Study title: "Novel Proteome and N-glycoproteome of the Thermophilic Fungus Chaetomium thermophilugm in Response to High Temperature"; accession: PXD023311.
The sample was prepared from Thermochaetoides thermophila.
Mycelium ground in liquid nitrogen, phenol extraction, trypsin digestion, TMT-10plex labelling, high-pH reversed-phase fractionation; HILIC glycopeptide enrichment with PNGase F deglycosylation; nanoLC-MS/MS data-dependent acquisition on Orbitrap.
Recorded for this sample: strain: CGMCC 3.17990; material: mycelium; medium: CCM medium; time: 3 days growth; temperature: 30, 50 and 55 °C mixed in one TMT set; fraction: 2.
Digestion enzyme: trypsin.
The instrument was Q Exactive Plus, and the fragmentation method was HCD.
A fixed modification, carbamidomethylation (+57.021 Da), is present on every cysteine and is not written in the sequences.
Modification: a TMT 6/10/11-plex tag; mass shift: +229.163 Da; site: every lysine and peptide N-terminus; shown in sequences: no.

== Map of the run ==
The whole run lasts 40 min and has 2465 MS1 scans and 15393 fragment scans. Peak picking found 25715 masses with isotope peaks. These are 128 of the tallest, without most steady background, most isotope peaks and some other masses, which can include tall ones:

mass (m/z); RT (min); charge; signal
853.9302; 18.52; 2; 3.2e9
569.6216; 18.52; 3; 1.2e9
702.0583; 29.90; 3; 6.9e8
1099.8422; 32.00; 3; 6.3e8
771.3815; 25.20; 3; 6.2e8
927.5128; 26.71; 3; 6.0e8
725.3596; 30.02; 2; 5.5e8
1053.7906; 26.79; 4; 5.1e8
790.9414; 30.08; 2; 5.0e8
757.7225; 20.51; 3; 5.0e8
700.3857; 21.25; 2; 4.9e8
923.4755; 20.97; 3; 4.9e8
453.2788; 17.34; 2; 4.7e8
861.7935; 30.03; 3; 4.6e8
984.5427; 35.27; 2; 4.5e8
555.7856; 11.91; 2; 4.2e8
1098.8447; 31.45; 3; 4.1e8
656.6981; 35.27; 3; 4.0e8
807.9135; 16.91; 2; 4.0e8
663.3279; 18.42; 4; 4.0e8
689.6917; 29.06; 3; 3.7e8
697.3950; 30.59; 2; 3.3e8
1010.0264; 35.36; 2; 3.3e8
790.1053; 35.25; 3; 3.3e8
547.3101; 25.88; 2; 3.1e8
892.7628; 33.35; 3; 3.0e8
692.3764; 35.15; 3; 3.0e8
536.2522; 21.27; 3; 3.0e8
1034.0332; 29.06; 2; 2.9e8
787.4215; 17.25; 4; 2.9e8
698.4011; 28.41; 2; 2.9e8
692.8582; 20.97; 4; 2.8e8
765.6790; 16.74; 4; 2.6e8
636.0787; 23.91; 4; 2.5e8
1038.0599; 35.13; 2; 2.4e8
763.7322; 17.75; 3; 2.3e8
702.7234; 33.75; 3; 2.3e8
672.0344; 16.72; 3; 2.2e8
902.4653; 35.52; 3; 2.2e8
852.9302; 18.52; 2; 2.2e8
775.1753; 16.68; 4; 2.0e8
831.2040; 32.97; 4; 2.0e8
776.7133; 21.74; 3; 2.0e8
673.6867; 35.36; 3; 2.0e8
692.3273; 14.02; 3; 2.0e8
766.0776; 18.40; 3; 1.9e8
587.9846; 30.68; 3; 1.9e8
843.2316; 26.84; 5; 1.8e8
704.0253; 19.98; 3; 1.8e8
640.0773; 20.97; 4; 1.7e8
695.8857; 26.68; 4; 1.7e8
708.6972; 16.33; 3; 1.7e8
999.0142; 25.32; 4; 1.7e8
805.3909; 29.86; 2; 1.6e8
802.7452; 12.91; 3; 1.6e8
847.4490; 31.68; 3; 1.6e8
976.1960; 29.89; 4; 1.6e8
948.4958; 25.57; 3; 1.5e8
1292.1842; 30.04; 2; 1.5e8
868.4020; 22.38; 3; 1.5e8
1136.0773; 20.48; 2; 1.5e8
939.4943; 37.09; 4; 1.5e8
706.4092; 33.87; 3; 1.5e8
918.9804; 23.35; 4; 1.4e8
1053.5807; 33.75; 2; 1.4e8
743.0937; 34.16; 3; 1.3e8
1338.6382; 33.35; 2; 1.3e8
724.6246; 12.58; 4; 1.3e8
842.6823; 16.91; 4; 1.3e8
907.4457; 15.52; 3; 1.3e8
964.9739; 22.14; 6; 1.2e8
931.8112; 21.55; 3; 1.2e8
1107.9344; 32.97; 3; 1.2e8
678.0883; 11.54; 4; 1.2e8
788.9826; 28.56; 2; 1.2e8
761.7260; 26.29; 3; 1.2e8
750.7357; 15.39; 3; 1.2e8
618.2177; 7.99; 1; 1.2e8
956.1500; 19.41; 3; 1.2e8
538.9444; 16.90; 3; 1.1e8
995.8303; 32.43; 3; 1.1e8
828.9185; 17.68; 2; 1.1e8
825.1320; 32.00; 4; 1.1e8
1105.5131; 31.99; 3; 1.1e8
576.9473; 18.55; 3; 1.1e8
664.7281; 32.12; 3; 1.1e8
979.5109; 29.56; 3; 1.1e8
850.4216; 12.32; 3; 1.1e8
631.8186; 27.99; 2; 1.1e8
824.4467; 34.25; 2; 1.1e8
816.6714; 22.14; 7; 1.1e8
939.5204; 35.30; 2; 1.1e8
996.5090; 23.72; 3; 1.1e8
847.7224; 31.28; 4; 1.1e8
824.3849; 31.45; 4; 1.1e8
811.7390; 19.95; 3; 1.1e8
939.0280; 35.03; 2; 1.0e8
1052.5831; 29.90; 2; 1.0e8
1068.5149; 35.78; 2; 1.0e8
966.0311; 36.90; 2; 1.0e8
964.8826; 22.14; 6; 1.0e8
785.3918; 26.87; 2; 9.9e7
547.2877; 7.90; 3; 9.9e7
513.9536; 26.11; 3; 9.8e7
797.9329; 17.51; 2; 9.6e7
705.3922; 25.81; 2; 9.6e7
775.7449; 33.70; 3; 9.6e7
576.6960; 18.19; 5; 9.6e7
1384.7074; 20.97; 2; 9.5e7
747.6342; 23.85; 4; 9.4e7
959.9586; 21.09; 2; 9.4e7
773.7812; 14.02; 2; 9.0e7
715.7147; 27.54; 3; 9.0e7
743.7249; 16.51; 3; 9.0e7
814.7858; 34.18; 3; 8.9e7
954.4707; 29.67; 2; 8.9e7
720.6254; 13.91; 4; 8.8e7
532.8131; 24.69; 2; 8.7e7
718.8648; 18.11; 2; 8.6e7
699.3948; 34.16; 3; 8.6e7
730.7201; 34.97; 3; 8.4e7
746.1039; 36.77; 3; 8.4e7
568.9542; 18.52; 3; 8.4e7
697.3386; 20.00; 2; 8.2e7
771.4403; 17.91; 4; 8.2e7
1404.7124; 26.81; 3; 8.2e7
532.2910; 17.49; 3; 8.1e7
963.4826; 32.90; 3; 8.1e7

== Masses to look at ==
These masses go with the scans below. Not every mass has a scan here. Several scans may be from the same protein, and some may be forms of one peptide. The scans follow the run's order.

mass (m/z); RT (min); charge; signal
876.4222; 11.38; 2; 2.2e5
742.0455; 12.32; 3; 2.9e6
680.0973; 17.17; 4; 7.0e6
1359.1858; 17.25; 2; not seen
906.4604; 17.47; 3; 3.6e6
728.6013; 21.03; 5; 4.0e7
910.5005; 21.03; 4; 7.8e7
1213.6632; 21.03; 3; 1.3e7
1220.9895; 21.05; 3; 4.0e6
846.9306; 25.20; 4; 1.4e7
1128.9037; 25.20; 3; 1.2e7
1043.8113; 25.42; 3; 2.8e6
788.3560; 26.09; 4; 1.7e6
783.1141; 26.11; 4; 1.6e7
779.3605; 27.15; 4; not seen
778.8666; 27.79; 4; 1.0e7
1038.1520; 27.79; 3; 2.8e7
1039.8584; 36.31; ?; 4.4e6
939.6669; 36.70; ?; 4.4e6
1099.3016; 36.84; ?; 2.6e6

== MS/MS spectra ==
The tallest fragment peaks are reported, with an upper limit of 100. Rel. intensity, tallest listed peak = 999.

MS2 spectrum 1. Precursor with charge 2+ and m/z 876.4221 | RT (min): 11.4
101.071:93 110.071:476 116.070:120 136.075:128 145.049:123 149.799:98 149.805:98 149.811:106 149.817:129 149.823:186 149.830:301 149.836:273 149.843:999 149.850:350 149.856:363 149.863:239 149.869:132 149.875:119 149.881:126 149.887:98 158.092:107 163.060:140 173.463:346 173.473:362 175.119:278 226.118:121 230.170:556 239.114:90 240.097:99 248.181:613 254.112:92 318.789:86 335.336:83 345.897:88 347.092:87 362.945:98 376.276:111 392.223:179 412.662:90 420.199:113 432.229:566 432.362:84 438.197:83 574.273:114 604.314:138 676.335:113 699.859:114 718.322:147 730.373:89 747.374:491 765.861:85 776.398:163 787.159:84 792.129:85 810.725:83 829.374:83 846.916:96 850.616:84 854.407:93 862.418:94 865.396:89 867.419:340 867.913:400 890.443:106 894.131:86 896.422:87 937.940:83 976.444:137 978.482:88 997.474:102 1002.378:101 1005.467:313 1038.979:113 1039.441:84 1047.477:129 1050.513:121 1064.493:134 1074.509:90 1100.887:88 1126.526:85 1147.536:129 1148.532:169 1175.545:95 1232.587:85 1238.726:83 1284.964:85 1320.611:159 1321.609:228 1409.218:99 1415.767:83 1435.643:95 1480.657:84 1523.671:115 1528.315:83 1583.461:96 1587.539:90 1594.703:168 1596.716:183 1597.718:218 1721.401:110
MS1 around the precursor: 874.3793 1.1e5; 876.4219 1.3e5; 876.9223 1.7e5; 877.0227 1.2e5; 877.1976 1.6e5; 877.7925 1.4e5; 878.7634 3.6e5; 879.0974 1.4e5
Top hit: SDATTANDAASANASR (99%)
Peak labels: 158.09 = y1-NH3; 175.12 = y1; 230.17 = whole tag; 432.23 = b2; 604.31 = b4; 676.34 = y7; 718.32 = y15++; 747.37 = y8; 776.40 = b6; 867.42 = precursor-H2O++; 867.91 = precursor-NH3++; 890.44 = b7; 976.44 = y10; 1005.47 = b8; 1047.48 = y11; 1147.54 = b10; 1148.53 = y12; 1320.61 = y14; 1321.61 = y14 iso1; 1435.64 = y15

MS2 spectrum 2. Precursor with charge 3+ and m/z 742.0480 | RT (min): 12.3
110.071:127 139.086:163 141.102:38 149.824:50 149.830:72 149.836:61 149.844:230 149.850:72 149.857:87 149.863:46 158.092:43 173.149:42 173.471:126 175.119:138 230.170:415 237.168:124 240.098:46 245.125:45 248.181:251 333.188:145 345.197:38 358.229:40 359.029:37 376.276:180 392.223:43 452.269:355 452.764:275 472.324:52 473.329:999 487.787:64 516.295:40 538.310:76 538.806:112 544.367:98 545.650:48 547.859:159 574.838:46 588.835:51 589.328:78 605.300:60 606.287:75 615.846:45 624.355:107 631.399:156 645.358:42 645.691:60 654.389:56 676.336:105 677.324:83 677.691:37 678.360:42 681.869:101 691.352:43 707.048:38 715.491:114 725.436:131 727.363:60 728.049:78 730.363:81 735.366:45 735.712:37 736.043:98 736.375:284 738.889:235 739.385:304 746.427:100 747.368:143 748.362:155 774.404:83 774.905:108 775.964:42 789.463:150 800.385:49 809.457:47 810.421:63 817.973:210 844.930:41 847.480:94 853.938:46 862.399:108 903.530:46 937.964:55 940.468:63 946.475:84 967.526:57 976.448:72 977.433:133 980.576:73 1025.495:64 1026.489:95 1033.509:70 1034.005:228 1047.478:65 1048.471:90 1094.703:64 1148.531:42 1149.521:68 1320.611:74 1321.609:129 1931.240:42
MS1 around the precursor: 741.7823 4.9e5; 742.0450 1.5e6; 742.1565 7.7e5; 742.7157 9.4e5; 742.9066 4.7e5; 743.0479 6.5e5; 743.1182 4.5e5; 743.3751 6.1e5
Relative to scan 1, the neutral mass is about 472.29 Da heavier. The peaks in common include scan 1's y1, y7 and y8.
Top hit: NKSDATTAN[Deamidated]DAASANASR (90%); else NKSDATTANDAASANASR at M+1 (5%)
The 1 Da shift has two readings: isotope or deamidation.
Peak labels under the best match: 158.09 = y1-NH3; 175.12 = y1; 230.17 = whole tag; 245.13 = y2-NH3; 333.19 = y3; 452.27 = b4++; 487.79 = b5++; 538.31 = b6++; 588.84 = b7++; 605.30 = y6; 615.85 = b8-NH3++; 624.36 = b8++; 676.34 = y7; 681.87 = b9++; 730.36 = b10-H2O++; 736.04 = precursor-H2O+++; 736.38 = precursor-NH3+++; 739.39 = b10++; 747.37 = y8; 774.91 = b11++; 810.42 = b12++; 844.93 = b13-H2O++; 853.94 = b13++; 862.40 = y9; 903.53 = b4; 937.96 = b15-NH3++; 946.48 = b15++; 977.43 = y10; 1025.50 = b17++; 1048.47 = y11; 1149.52 = y12; 1321.61 = y14

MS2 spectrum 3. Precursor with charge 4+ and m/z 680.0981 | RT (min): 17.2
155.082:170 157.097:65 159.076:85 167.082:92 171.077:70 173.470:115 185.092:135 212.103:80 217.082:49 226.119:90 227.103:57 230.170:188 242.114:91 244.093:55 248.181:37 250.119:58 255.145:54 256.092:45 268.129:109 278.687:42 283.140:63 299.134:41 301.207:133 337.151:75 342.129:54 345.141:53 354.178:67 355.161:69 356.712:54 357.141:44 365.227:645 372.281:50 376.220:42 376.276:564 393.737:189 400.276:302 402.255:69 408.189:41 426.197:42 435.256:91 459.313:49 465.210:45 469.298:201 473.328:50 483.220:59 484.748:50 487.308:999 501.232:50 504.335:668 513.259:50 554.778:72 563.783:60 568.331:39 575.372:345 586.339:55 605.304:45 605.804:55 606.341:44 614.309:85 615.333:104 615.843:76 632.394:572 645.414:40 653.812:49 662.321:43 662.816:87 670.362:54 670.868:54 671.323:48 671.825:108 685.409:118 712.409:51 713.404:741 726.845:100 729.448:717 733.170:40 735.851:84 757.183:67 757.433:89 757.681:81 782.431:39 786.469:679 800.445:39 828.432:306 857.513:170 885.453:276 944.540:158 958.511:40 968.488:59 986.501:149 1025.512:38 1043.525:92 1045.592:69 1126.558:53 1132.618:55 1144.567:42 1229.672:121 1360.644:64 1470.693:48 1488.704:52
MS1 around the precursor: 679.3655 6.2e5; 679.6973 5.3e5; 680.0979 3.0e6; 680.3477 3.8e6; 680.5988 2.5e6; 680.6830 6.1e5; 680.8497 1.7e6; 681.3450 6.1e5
Top hit: AVSPEN[Deamidated]GTGTTDQPSTSAGPGAQK (99%)
Peak labels: 155.08 = int. GP; 157.10 = int. SP-CO; 159.08 = int. GT; 167.08 = int. SP-H2O; 185.09 = int. SP; 212.10 = int. GPG; 217.08 = int. TD; 226.12 = int. QP; 227.10 = int. PE; 230.17 = whole tag; 244.09 = int. DQ; 283.14 = int. AGPG; 301.21 = b1; 342.13 = int. PEN[Deamidated]; 345.14 = int. TDQ; 354.18 = int. PGAQ; 356.71 = y5-NH3++; 365.23 = y5++; 372.28 = a2; 376.28 = y1; 393.74 = y6++; 400.28 = b2; 459.31 = a3; 469.30 = b3-H2O; 487.31 = b3; 501.23 = int. PSTSAG; 504.34 = y2; 575.37 = y3; 615.33 = y11++; 632.39 = y4; 670.36 = y12-H2O++; 670.87 = y12-H2O++ iso1; 685.41 = a5; 713.40 = b5; 729.45 = y5; 786.47 = y6; 828.43 = b6; 857.51 = y7; 885.45 = b7; 944.54 = y8; 958.51 = a8; 968.49 = b8-H2O; 986.50 = b8; 1025.51 = b9-H2O; 1043.53 = b9; 1045.59 = y9; 1126.56 = b10-H2O; 1132.62 = y10; 1144.57 = b10; 1229.67 = y11; 1360.64 = b12; 1470.69 = b13-H2O; 1488.70 = b13

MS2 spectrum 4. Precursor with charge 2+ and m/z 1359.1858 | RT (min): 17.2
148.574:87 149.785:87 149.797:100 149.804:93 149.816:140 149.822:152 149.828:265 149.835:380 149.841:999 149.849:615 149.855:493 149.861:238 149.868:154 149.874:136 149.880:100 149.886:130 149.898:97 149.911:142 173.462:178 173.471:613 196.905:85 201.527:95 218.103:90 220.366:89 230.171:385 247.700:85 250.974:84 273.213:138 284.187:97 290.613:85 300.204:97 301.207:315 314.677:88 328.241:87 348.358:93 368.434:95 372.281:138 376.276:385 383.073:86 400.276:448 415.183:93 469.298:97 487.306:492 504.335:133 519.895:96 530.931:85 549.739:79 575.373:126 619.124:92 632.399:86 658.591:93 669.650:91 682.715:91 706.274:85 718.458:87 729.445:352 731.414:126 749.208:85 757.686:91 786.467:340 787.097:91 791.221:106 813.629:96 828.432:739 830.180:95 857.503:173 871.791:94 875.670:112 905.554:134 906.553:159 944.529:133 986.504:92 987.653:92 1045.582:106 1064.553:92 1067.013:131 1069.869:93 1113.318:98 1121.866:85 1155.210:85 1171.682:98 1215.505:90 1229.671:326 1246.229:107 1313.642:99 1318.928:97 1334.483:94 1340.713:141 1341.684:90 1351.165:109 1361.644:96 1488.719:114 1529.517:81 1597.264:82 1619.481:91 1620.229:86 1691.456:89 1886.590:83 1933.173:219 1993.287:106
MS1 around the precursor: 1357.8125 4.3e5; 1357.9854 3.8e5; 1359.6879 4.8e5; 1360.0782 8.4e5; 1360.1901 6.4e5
Same neutral mass as scan 3, in a different charge state and at about the same time. Shared peaks include scan 3's y3, y4, y5, y6, y7, y8, y9 and y11.
Top hit: AVSPEN[Deamidated]GTGTTDQPSTSAGPGAQK (98%)
Peak labels: 230.17 = whole tag; 273.21 = a1; 301.21 = b1; 372.28 = a2; 376.28 = y1; 400.28 = b2; 469.30 = b3-H2O; 487.31 = b3; 504.34 = y2; 575.37 = y3; 632.40 = y4; 729.45 = y5; 786.47 = y6; 828.43 = b6; 857.50 = y7; 944.53 = y8; 986.50 = b8; 1045.58 = y9; 1229.67 = y11; 1340.71 = y12-NH3

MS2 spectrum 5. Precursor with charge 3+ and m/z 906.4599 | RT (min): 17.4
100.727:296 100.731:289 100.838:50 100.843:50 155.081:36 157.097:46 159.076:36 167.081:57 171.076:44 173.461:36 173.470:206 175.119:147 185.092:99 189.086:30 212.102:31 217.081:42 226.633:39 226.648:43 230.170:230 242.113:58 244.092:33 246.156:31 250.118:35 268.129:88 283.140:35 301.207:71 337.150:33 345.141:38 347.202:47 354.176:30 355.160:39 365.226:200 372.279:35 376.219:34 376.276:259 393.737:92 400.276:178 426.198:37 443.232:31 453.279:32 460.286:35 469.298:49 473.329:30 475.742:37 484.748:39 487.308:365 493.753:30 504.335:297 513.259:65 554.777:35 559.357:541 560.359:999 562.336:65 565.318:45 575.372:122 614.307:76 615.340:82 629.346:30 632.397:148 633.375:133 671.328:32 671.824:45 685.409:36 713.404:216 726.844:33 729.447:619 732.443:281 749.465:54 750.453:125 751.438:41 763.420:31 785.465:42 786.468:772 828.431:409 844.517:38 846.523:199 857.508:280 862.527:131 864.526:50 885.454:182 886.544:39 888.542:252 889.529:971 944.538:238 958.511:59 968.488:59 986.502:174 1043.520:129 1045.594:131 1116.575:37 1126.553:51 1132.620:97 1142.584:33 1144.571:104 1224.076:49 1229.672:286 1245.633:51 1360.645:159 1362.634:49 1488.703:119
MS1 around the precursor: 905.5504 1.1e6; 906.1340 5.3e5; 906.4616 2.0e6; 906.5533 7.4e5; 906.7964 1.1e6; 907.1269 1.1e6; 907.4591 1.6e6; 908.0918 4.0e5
The same neutral mass as scan 4, at another charge and at about the same time. Recurring here: that scan's y3, y4, y5, y6, y7, y8, y9 and y11.
Top hit: AVSPEN[Deamidated]GTGTTDQPSTSAGPGAQK (99%)
Peak labels: 155.08 = int. GP; 157.10 = int. SP-CO; 159.08 = int. GT; 167.08 = int. SP-H2O; 171.08 = int. ST-H2O; 185.09 = int. SP; 189.09 = int. ST; 212.10 = int. GPG; 217.08 = int. TD; 230.17 = whole tag; 244.09 = int. DQ; 283.14 = int. AGPG; 301.21 = b1; 345.14 = int. TDQ; 354.18 = int. PGAQ; 365.23 = y5++; 372.28 = a2; 376.28 = y1; 393.74 = y6++; 400.28 = b2; 469.30 = b3-H2O; 487.31 = b3; 504.34 = y2; 575.37 = y3; 615.34 = y11++; 632.40 = y4; 685.41 = a5; 713.40 = b5; 729.45 = y5; 786.47 = y6; 828.43 = b6; 857.51 = y7; 885.45 = b7; 944.54 = y8; 958.51 = a8; 968.49 = b8-H2O; 986.50 = b8; 1043.52 = b9; 1045.59 = y9; 1116.58 = a10; 1126.55 = b10-H2O; 1132.62 = y10; 1144.57 = b10; 1229.67 = y11; 1360.65 = b12; 1488.70 = b13

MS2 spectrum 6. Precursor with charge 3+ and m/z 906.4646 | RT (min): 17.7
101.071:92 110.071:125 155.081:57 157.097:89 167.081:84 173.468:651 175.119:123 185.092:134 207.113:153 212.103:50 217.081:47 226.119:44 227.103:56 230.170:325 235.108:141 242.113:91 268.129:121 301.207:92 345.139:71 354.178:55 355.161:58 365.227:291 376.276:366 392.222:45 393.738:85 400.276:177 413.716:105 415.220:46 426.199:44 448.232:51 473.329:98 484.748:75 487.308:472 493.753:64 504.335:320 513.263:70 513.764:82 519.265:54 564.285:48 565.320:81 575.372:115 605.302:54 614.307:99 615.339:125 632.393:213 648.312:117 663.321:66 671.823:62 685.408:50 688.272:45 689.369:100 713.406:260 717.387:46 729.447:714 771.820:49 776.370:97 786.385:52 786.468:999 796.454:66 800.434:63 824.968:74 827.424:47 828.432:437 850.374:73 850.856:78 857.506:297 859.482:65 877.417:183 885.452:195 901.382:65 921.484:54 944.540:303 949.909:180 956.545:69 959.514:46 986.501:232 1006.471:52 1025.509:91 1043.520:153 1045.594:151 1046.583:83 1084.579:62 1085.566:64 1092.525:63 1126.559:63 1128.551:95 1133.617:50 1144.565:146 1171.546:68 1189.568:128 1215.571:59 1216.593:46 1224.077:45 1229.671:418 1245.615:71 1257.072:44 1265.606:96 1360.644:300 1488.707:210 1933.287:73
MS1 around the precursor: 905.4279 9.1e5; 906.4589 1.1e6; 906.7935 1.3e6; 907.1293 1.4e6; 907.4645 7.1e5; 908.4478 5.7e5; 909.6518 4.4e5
The same neutral mass as scan 3, at another charge and at about the same time. The peaks in common include scan 3's y5++, y6, y6++, y7, y8, y9, y11 and y11++.
Top hit: AVSPEN[Deamidated]GTGTTDQPSTSAGPGAQK (99%)
Peak labels: 101.07 = immonium Q; 155.08 = int. GP; 157.10 = int. SP-CO; 167.08 = int. SP-H2O; 185.09 = int. SP; 212.10 = int. GPG; 217.08 = int. TD; 226.12 = int. QP; 227.10 = int. PE; 230.17 = whole tag; 301.21 = b1; 345.14 = int. TDQ; 354.18 = int. PGAQ; 365.23 = y5++; 376.28 = y1; 393.74 = y6++; 400.28 = b2; 487.31 = b3; 504.34 = y2; 575.37 = y3; 615.34 = y11++; 632.39 = y4; 685.41 = a5; 713.41 = b5; 729.45 = y5; 786.47 = y6; 800.43 = a6; 828.43 = b6; 857.51 = y7; 885.45 = b7; 944.54 = y8; 986.50 = b8; 1025.51 = b9-H2O; 1043.52 = b9; 1045.59 = y9; 1126.56 = b10-H2O; 1144.57 = b10; 1229.67 = y11; 1245.62 = b11; 1360.64 = b12; 1488.71 = b13

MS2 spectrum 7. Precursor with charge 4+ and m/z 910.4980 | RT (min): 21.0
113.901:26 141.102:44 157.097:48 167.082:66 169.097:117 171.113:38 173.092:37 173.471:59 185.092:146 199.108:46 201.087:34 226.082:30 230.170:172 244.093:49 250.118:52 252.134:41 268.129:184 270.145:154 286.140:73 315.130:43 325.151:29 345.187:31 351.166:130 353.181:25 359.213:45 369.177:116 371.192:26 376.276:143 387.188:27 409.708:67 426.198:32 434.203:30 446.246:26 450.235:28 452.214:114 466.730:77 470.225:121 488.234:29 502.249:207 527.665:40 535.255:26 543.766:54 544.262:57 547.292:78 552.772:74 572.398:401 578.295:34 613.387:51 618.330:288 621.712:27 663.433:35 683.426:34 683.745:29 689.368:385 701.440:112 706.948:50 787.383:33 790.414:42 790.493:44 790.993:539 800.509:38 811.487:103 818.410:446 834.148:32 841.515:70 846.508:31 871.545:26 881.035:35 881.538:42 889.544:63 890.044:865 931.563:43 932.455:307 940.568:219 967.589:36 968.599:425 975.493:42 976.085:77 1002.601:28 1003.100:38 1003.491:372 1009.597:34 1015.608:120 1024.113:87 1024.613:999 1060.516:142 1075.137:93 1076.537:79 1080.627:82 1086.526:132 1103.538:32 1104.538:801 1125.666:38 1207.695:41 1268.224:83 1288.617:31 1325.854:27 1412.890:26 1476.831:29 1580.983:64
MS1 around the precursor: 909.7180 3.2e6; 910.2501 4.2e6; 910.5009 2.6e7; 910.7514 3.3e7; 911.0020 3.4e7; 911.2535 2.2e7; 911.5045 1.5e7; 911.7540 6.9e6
Top hit: ESTAAENATPSTTTPATPTPASKPAVEPVK (99%)
Peak labels: 141.10 = int. PA-CO; 157.10 = int. PS-CO; 167.08 = int. PS-H2O; 169.10 = int. PA; 171.11 = int. AV; 173.09 = int. TA; 185.09 = int. PS; 199.11 = int. TP; 201.09 = int. AE; 226.08 = int. EN-H2O; 230.17 = whole tag; 244.09 = int. EN; 252.13 = int. ATP-H2O; 268.13 = int. TPS-H2O; 270.15 = int. ATP; 286.14 = int. TPS; 315.13 = int. AEN; 359.21 = b1; 371.19 = int. TTPA; 376.28 = y1; 387.19 = int. TPST; 446.25 = b2; 488.23 = int. PSTTT; 527.67 = y11+++; 547.29 = b3; 572.40 = y3; 613.39 = int. PASK; 618.33 = b4; 663.43 = y8++; 683.43 = y4-H2O; 689.37 = b5; 701.44 = y4; 706.95 = y9++; 790.41 = a6; 790.99 = y11++; 800.51 = y5; 811.49 = int. PTPASK; 818.41 = b6; 841.52 = y12++; 871.55 = y6; 881.04 = y13-H2O++; 881.54 = y13-NH3++; 890.04 = y13++; 931.56 = y14-H2O++; 932.46 = b7; 940.57 = y14++; 968.60 = y7; 975.49 = a8; 976.09 = y15++; 1003.49 = b8; 1015.61 = y16-H2O++; 1024.61 = y16++; 1075.14 = y17++; 1076.54 = a9; 1086.53 = b9-H2O; 1104.54 = b9; 1125.67 = y18++; 1268.22 = y21++; 1288.62 = b11; 1325.85 = y8; 1412.89 = y9; 1580.98 = y11

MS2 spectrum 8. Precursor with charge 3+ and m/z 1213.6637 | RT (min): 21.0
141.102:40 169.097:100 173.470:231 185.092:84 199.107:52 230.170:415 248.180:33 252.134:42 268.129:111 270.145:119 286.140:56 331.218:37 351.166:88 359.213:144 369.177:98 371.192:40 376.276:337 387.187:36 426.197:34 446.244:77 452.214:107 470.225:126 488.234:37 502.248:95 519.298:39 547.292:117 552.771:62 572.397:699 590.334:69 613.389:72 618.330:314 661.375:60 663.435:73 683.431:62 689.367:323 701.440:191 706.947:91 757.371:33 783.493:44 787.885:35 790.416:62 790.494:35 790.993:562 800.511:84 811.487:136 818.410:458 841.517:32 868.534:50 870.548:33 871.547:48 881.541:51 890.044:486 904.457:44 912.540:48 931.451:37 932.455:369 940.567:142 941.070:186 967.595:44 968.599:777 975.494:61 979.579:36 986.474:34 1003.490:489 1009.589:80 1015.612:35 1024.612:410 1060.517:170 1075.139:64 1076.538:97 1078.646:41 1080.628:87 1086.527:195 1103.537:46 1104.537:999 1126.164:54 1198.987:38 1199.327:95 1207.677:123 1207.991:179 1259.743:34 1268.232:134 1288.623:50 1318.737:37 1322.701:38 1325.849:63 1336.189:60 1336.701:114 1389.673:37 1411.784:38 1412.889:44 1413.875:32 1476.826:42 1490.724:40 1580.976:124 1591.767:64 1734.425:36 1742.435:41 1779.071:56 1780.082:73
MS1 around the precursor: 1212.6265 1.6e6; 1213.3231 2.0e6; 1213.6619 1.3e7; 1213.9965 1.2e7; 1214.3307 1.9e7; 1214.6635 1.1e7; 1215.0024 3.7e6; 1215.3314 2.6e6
Same neutral mass as scan 7, in a different charge state and at about the same time. Recurring here: scan 7's y11, y11++, y12++, y13++, y14++, y16++, y17++ and y21++.
Top hit: ESTAAENATPSTTTPATPTPASKPAVEPVK (99%)
Peak labels: 141.10 = int. PA-CO; 169.10 = int. PA; 185.09 = int. PS; 199.11 = int. TP; 230.17 = whole tag; 252.13 = int. ATP-H2O; 268.13 = int. TPS-H2O; 270.15 = int. ATP; 286.14 = int. TPS; 331.22 = a1; 359.21 = b1; 371.19 = int. TTPA; 376.28 = y1; 387.19 = int. TPST; 446.24 = b2; 488.23 = int. PSTTT; 519.30 = a3; 547.29 = b3; 572.40 = y3; 590.33 = a4; 613.39 = int. PASK; 618.33 = b4; 661.38 = a5; 663.44 = y8++; 683.43 = y4-H2O; 689.37 = b5; 701.44 = y4; 706.95 = y9++; 790.42 = a6; 790.99 = y11++; 800.51 = y5; 811.49 = int. PTPASK; 818.41 = b6; 841.52 = y12++; 871.55 = y6; 890.04 = y13++; 904.46 = a7; 932.46 = b7; 940.57 = y14++; 941.07 = y14++ iso1; 968.60 = y7; 975.49 = a8; 1003.49 = b8; 1015.61 = y16-H2O++; 1024.61 = y16++; 1075.14 = y17++; 1076.54 = a9; 1086.53 = b9-H2O; 1104.54 = b9; 1207.99 = precursor-NH3+++; 1268.23 = y21++; 1288.62 = b11; 1325.85 = y8; 1336.19 = b23++; 1336.70 = b23++ iso1; 1389.67 = b12; 1412.89 = y9; 1490.72 = b13; 1580.98 = y11; 1591.77 = b14; 1779.07 = y13; 1780.08 = y13 iso1

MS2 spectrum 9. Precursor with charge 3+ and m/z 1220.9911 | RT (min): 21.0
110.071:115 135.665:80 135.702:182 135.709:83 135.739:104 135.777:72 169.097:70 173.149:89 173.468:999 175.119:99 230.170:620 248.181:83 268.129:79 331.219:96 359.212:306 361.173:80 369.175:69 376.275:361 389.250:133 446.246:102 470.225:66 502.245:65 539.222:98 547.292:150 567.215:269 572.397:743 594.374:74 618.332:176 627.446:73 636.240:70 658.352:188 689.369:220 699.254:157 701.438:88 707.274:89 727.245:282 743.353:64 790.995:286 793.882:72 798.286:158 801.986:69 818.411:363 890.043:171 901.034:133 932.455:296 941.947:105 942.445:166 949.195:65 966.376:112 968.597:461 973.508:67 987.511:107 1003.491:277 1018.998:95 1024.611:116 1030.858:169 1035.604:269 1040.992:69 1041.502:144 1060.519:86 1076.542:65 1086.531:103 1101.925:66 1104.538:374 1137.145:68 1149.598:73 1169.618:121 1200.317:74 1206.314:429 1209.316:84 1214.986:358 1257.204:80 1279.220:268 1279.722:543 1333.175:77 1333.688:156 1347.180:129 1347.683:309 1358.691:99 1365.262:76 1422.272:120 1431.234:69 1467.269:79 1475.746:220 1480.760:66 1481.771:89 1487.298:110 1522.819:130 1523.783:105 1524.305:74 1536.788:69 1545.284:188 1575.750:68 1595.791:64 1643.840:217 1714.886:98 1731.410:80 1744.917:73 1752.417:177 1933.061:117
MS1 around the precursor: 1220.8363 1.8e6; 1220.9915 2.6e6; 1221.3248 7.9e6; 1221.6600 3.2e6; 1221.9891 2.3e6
Top hit: no reliable match

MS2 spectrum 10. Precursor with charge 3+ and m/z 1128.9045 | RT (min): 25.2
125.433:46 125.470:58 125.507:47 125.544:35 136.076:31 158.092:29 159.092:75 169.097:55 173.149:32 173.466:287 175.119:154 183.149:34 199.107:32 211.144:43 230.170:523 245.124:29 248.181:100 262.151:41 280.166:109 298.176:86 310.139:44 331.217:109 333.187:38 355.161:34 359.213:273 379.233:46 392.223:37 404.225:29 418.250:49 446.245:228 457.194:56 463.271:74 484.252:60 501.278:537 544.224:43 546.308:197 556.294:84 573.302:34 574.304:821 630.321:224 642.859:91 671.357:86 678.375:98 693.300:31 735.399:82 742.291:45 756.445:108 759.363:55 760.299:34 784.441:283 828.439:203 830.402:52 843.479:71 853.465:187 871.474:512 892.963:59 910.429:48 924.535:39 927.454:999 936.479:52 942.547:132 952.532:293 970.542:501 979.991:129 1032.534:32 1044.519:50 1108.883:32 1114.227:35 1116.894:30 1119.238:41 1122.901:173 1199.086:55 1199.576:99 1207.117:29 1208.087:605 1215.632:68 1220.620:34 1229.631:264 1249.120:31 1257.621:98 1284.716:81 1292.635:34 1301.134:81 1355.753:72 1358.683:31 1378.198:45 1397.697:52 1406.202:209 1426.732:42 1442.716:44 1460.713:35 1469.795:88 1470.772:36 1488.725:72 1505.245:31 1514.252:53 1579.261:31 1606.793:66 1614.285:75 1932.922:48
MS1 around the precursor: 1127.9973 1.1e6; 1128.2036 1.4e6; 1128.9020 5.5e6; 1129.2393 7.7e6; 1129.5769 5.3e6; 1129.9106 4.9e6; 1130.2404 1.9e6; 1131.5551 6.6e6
Top hit: ESQPLSVPTEESSEWNAKPAEEPAASR (99%)
Peak labels: 158.09 = y1-NH3; 159.09 = immonium W; 169.10 = int. PA; 175.12 = y1; 183.15 = int. PL-CO; 199.11 = int. PT; 211.14 = int. PL; 230.17 = whole tag; 245.12 = y2-NH3; 262.15 = y2; 280.17 = int. PLS-H2O; 298.18 = int. PLS; 331.22 = a1; 333.19 = y3; 359.21 = b1; 404.23 = y4; 418.25 = a2; 446.25 = b2; 457.19 = int. PTEE; 484.25 = y5-NH3; 501.28 = y5; 544.22 = int. PTEES; 546.31 = a3; 556.29 = b3-H2O; 574.30 = b3; 630.32 = y6; 642.86 = y10++; 671.36 = b4; 678.38 = y11++; 735.40 = y12++; 756.45 = a5; 759.36 = y7; 784.44 = b5; 828.44 = y13++; 830.40 = y8; 843.48 = a6; 853.47 = b6-H2O; 871.47 = b6; 892.96 = y14++; 910.43 = y9-NH3; 927.45 = y9; 936.48 = y15++; 942.55 = a7; 952.53 = b7-H2O; 970.54 = b7; 979.99 = y16++; 1044.52 = y17++; 1122.90 = precursor-H2O+++; 1199.09 = y20-H2O++; 1199.58 = y20-NH3++; 1208.09 = y20++; 1220.62 = b18-H2O++; 1229.63 = b18++; 1257.62 = y21++; 1284.72 = y10; 1292.64 = y22-NH3++; 1301.13 = y22++; 1355.75 = y11; 1378.20 = b21++; 1397.70 = y24-NH3++; 1406.20 = y24++; 1426.73 = b11; 1442.72 = b22++; 1469.80 = y12; 1505.25 = y26-NH3++

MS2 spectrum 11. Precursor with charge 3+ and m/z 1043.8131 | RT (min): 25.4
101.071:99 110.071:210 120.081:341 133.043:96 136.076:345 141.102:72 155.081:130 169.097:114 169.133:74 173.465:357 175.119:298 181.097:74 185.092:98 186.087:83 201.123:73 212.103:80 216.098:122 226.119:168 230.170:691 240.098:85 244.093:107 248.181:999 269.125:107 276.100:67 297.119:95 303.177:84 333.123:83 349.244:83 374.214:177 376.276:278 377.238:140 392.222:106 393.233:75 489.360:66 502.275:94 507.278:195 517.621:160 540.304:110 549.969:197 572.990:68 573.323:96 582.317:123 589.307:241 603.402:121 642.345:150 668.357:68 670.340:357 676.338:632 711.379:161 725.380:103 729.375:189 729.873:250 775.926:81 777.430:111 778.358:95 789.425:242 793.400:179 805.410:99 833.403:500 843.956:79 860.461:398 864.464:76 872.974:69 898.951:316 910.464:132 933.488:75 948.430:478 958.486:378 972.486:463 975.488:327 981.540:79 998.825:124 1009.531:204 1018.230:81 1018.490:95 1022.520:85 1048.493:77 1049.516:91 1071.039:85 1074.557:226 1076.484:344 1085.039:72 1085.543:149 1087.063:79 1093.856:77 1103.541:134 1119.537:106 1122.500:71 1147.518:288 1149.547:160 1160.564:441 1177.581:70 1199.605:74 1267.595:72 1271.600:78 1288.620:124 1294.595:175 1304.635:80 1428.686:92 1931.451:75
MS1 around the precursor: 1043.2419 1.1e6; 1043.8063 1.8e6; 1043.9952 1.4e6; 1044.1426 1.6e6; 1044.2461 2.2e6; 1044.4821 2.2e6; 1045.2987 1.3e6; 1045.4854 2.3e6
Top hit: YNYYN[Deamidated]QAFSQQGM[Oxidation]QGQDALSSQAQR (99%)
Peak labels: 101.07 = immonium Q; 120.08 = immonium F; 136.08 = immonium Y; 175.12 = y1; 230.17 = whole tag; 303.18 = y2; 333.12 = int. QGM[Oxidation]; 374.21 = y3; 393.23 = b1; 502.28 = y4; 507.28 = b2; 589.31 = y5; 642.35 = a3; 670.34 = b3; 676.34 = y6; 789.43 = y7; 805.41 = a4; 833.40 = b4; 860.46 = y8; 948.43 = b5; 975.49 = y9; 1048.49 = a6; 1076.48 = b6; 1085.54 = y10-H2O; 1103.54 = y10; 1119.54 = a7; 1147.52 = b7; 1160.56 = y11; 1271.60 = y12-NH3; 1288.62 = y12; 1294.60 = b8; 1428.69 = y14-CH4SO

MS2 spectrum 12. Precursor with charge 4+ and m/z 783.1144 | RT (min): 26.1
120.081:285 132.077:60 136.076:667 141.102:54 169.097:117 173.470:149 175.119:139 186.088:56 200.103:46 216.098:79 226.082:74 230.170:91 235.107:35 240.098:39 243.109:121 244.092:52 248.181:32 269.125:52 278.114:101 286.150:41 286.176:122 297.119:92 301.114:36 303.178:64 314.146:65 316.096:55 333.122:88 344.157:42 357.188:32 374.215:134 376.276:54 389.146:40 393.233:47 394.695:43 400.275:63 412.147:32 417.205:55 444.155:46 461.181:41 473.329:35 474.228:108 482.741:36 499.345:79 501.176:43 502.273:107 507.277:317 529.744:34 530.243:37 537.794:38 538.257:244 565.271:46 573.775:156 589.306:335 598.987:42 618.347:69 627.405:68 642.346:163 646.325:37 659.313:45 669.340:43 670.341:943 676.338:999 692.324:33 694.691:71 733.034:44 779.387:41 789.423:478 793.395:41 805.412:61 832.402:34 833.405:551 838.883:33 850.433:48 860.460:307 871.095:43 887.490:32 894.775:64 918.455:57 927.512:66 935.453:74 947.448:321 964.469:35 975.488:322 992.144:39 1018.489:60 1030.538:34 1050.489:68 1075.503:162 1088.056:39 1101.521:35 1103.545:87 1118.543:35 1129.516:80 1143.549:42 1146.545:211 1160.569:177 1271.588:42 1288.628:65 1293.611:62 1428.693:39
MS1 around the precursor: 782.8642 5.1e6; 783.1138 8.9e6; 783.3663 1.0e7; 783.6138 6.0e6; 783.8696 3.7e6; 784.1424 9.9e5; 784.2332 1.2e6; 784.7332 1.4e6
Top hit: YNYYNQAFSQQGM[Oxidation]QGQDALSSQAQR at M+1 (95%)
Peak labels: 120.08 = immonium F; 136.08 = immonium Y; 175.12 = y1; 186.09 = int. QG; 200.10 = int. QA; 216.10 = int. SQ; 230.17 = whole tag; 235.11 = int. FS; 243.11 = int. NQ; 244.09 = int. QD; 278.11 = int. NY; 286.15 = y2-NH3; 301.11 = int. GQD; 303.18 = y2; 314.15 = int. NQA; 333.12 = int. QGM[Oxidation]; 344.16 = int. SQQ; 357.19 = y3-NH3; 374.22 = y3; 393.23 = b1; 461.18 = int. QQGM[Oxidation]; 502.27 = y4; 507.28 = b2; 589.31 = y5; 642.35 = a3; 659.31 = y6-NH3; 670.34 = b3; 676.34 = y6; 789.42 = y7; 805.41 = a4; 833.41 = b4; 860.46 = y8; 947.45 = b5; 975.49 = y9; 1075.50 = b6; 1103.55 = y10; 1118.54 = a7; 1129.52 = b7-NH3; 1143.55 = y11-NH3; 1146.55 = b7; 1160.57 = y11; 1271.59 = y12-NH3; 1288.63 = y12; 1293.61 = b8; 1428.69 = y14-CH4SO

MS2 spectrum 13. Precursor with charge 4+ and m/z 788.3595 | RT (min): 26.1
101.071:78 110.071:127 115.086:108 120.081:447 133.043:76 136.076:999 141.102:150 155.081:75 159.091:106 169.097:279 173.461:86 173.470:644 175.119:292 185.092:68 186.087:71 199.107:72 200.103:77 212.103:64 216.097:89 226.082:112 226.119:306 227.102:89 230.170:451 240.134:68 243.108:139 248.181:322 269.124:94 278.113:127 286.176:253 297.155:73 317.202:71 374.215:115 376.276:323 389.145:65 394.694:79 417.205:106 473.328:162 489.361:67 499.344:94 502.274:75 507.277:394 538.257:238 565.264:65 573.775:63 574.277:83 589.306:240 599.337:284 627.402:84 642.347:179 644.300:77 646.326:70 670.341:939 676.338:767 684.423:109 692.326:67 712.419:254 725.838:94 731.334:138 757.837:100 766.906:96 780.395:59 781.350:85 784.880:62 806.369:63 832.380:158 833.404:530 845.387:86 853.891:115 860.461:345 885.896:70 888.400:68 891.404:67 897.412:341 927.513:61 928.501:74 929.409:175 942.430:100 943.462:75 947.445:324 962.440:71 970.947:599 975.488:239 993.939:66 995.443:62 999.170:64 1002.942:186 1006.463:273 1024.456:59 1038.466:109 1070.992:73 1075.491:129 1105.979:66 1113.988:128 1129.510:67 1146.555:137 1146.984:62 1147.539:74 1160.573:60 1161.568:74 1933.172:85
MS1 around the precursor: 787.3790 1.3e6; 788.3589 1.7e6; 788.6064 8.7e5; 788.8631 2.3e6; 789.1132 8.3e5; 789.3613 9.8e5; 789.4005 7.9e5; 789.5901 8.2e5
Top hit: unidentified

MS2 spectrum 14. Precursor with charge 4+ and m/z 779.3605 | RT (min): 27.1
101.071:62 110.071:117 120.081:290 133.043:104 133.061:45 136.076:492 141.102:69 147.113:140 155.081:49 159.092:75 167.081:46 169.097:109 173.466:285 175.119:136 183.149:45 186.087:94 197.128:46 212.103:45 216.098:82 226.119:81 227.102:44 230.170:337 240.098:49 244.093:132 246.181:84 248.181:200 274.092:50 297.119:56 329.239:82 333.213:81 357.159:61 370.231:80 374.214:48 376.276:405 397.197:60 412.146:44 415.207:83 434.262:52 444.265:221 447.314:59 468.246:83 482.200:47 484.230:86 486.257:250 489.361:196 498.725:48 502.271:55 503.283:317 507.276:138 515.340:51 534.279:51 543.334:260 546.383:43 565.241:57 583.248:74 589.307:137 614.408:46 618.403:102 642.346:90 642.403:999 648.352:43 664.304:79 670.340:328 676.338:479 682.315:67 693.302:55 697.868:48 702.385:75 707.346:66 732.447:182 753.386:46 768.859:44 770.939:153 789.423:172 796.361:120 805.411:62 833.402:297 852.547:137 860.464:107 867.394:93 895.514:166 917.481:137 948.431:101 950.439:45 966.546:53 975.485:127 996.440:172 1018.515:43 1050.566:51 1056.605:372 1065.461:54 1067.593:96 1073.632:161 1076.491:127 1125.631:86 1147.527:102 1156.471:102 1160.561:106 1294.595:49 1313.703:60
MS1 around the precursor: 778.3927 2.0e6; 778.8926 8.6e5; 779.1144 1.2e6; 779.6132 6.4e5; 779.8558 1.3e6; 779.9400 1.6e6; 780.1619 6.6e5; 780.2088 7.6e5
Top hit: YNYYN[Deamidated]QAFSQQGMQGQDALSSQAQR at M+1 (70%); else YNYYN[Deamidated]QAFSQQGMQ[Deamidated]GQDALSSQAQR (10%); else YNYYN[Deamidated]QAFSQQ[Deamidated]GMQGQDALSSQAQR (5%)
Peak labels under the best match: 101.07 = immonium Q; 120.08 = immonium F; 136.08 = immonium Y; 175.12 = y1; 230.17 = whole tag; 374.21 = y3; 502.27 = y4; 507.28 = b2; 589.31 = y5; 642.35 = a3; 670.34 = b3; 676.34 = y6; 789.42 = y7; 805.41 = a4; 833.40 = b4; 860.46 = y8; 948.43 = b5; 975.49 = y9; 1076.49 = b6; 1147.53 = b7; 1160.56 = y11; 1294.60 = b8

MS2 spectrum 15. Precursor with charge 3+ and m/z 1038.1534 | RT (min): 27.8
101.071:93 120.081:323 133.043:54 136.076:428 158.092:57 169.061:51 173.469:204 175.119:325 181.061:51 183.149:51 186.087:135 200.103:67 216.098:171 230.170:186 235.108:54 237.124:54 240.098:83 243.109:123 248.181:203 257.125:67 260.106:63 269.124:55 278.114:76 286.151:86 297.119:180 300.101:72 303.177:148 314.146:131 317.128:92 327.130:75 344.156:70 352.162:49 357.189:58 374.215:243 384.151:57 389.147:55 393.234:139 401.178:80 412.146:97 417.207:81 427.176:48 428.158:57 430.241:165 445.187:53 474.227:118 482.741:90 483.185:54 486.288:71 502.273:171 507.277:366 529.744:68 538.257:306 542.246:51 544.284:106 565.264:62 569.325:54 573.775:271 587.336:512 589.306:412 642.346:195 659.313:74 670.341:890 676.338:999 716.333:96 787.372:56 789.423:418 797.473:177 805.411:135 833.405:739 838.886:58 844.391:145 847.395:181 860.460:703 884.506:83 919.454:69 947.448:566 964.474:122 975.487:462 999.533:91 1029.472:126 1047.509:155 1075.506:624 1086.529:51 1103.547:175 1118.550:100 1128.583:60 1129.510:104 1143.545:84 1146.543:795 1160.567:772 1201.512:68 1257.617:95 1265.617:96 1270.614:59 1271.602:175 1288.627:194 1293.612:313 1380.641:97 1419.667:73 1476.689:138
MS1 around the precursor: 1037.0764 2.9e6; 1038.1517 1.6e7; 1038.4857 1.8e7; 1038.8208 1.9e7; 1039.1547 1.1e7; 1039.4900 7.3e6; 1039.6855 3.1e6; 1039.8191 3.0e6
Against scan 11, this peptide measures about 16.98 Da lighter. Shared peaks include scan 11's y5, y6, y7, y8, y9, y10, y11 and y12.
Top hit: YNYYNQAFSQQGMQGQDALSSQAQR (99%)
Peak labels: 101.07 = immonium Q; 120.08 = immonium F; 136.08 = immonium Y; 158.09 = y1-NH3; 175.12 = y1; 186.09 = int. QG; 200.10 = int. QA; 216.10 = int. SQ; 230.17 = whole tag; 235.11 = int. FS; 243.11 = int. NQ; 257.13 = int. QQ; 260.11 = int. MQ; 278.11 = int. NY; 286.15 = y2-NH3; 303.18 = y2; 314.15 = int. NQA; 317.13 = int. QGM; 344.16 = int. SQQ; 357.19 = y3-NH3; 374.22 = y3; 393.23 = b1; 401.18 = int. SQQG; 445.19 = int. QQGM; 502.27 = y4; 507.28 = b2; 589.31 = y5; 642.35 = a3; 659.31 = y6-NH3; 670.34 = b3; 676.34 = y6; 789.42 = y7; 805.41 = a4; 833.41 = b4; 860.46 = y8; 919.45 = a5; 947.45 = b5; 975.49 = y9; 1047.51 = a6; 1075.51 = b6; 1103.55 = y10; 1118.55 = a7; 1129.51 = b7-NH3; 1143.55 = y11-NH3; 1146.54 = b7; 1160.57 = y11; 1265.62 = a8; 1270.61 = y12-H2O; 1271.60 = y12-NH3; 1288.63 = y12; 1293.61 = b8; 1380.64 = b9; 1419.67 = y13; 1476.69 = y14

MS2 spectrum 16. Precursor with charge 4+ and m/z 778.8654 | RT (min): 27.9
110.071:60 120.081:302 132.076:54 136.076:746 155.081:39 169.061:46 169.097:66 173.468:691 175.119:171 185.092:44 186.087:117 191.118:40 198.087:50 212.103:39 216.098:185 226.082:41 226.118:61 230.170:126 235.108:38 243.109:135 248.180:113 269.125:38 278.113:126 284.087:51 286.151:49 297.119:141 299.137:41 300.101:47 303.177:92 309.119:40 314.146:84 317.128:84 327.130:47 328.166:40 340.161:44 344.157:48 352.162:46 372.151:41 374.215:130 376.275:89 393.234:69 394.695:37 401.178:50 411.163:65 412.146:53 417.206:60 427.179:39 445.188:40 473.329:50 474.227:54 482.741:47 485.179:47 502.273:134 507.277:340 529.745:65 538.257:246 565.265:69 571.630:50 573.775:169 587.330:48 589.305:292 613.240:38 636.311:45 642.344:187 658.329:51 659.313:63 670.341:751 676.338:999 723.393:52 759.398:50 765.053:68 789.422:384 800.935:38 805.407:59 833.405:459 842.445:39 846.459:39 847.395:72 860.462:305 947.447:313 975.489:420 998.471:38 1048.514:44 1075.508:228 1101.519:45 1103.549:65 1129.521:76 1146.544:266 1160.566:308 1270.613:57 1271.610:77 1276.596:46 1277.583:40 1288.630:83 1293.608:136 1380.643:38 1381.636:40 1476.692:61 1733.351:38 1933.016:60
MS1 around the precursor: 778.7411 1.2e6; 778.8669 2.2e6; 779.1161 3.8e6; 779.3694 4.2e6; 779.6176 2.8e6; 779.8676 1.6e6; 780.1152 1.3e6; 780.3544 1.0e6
Same neutral mass as scan 15, at another charge and at about the same time. Recurring here: scan 15's y6, y7, y8, y9, y10, y11, y12 and y14.
Top hit: YNYYNQAFSQQGMQGQDALSSQAQR (99%)
Peak labels: 120.08 = immonium F; 136.08 = immonium Y; 175.12 = y1; 186.09 = int. QG; 198.09 = int. SQ-H2O; 216.10 = int. SQ; 230.17 = whole tag; 235.11 = int. FS; 243.11 = int. NQ; 278.11 = int. NY; 286.15 = y2-NH3; 303.18 = y2; 314.15 = int. NQA; 317.13 = int. QGM; 344.16 = int. SQQ; 372.15 = int. GQDA; 374.22 = y3; 393.23 = b1; 401.18 = int. SQQG; 445.19 = int. QQGM; 502.27 = y4; 507.28 = b2; 589.31 = y5; 642.34 = a3; 658.33 = y6-H2O; 659.31 = y6-NH3; 670.34 = b3; 676.34 = y6; 789.42 = y7; 805.41 = a4; 833.41 = b4; 842.45 = y8-H2O; 860.46 = y8; 947.45 = b5; 975.49 = y9; 1075.51 = b6; 1103.55 = y10; 1129.52 = b7-NH3; 1146.54 = b7; 1160.57 = y11; 1270.61 = y12-H2O; 1271.61 = y12-NH3; 1276.60 = b8-NH3; 1288.63 = y12; 1293.61 = b8; 1380.64 = b9; 1381.64 = b9 iso1; 1476.69 = y14

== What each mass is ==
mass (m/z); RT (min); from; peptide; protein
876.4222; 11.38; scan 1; SDATTANDAASANASR; RNA polymerase II degradation factor 1 (G0S6P4)
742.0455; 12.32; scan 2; NKSDATTAN[Deamidated]DAASANASR; RNA polymerase II degradation factor 1 (G0S6P4)
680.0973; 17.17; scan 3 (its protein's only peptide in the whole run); AVSPEN[Deamidated]GTGTTDQPSTSAGPGAQK; Putative GTPase-activating protein (G0S1T0) (rests on one peptide)
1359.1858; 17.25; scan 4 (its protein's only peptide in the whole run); AVSPEN[Deamidated]GTGTTDQPSTSAGPGAQK; Putative GTPase-activating protein (G0S1T0) (rests on one peptide)
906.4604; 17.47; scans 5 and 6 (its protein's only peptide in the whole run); AVSPEN[Deamidated]GTGTTDQPSTSAGPGAQK; Putative GTPase-activating protein (G0S1T0) (rests on one peptide)
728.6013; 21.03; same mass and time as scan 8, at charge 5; ESTAAENATPSTTTPATPTPASKPAVEPVK; RNA polymerase II degradation factor 1 (G0S6P4)
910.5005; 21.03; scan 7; ESTAAENATPSTTTPATPTPASKPAVEPVK; RNA polymerase II degradation factor 1 (G0S6P4)
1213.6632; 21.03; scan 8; ESTAAENATPSTTTPATPTPASKPAVEPVK; RNA polymerase II degradation factor 1 (G0S6P4)
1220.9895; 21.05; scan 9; unknown; -
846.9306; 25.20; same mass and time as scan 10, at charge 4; ESQPLSVPTEESSEWNAKPAEEPAASR; RNA polymerase II degradation factor 1 (G0S6P4)
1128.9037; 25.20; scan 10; ESQPLSVPTEESSEWNAKPAEEPAASR; RNA polymerase II degradation factor 1 (G0S6P4)
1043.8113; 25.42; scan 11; YNYYN[Deamidated]QAFSQQGM[Oxidation]QGQDALSSQAQR; RNA polymerase II degradation factor 1 (G0S6P4)
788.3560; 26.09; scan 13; unknown; -
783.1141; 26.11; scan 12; YNYYNQAFSQQGM[Oxidation]QGQDALSSQAQR at M+1; RNA polymerase II degradation factor 1 (G0S6P4)
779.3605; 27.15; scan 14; YNYYN[Deamidated]QAFSQQGMQGQDALSSQAQR at M+1 (modification uncertain); RNA polymerase II degradation factor 1 (G0S6P4)
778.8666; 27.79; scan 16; YNYYNQAFSQQGMQGQDALSSQAQR; RNA polymerase II degradation factor 1 (G0S6P4)
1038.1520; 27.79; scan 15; YNYYNQAFSQQGMQGQDALSSQAQR; RNA polymerase II degradation factor 1 (G0S6P4)
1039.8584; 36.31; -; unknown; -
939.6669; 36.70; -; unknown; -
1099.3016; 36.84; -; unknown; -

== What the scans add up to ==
- Scans 1, 2, 7, 8, 10, 11, 12, 14, 15 and 16: 5 peptides of RNA polymerase II degradation factor 1 (CTHT_0035110, G0S6P4, Chaetomium thermophilum). These scans cover residues 127-144, 179-235 and 623-647 of its 955 residues.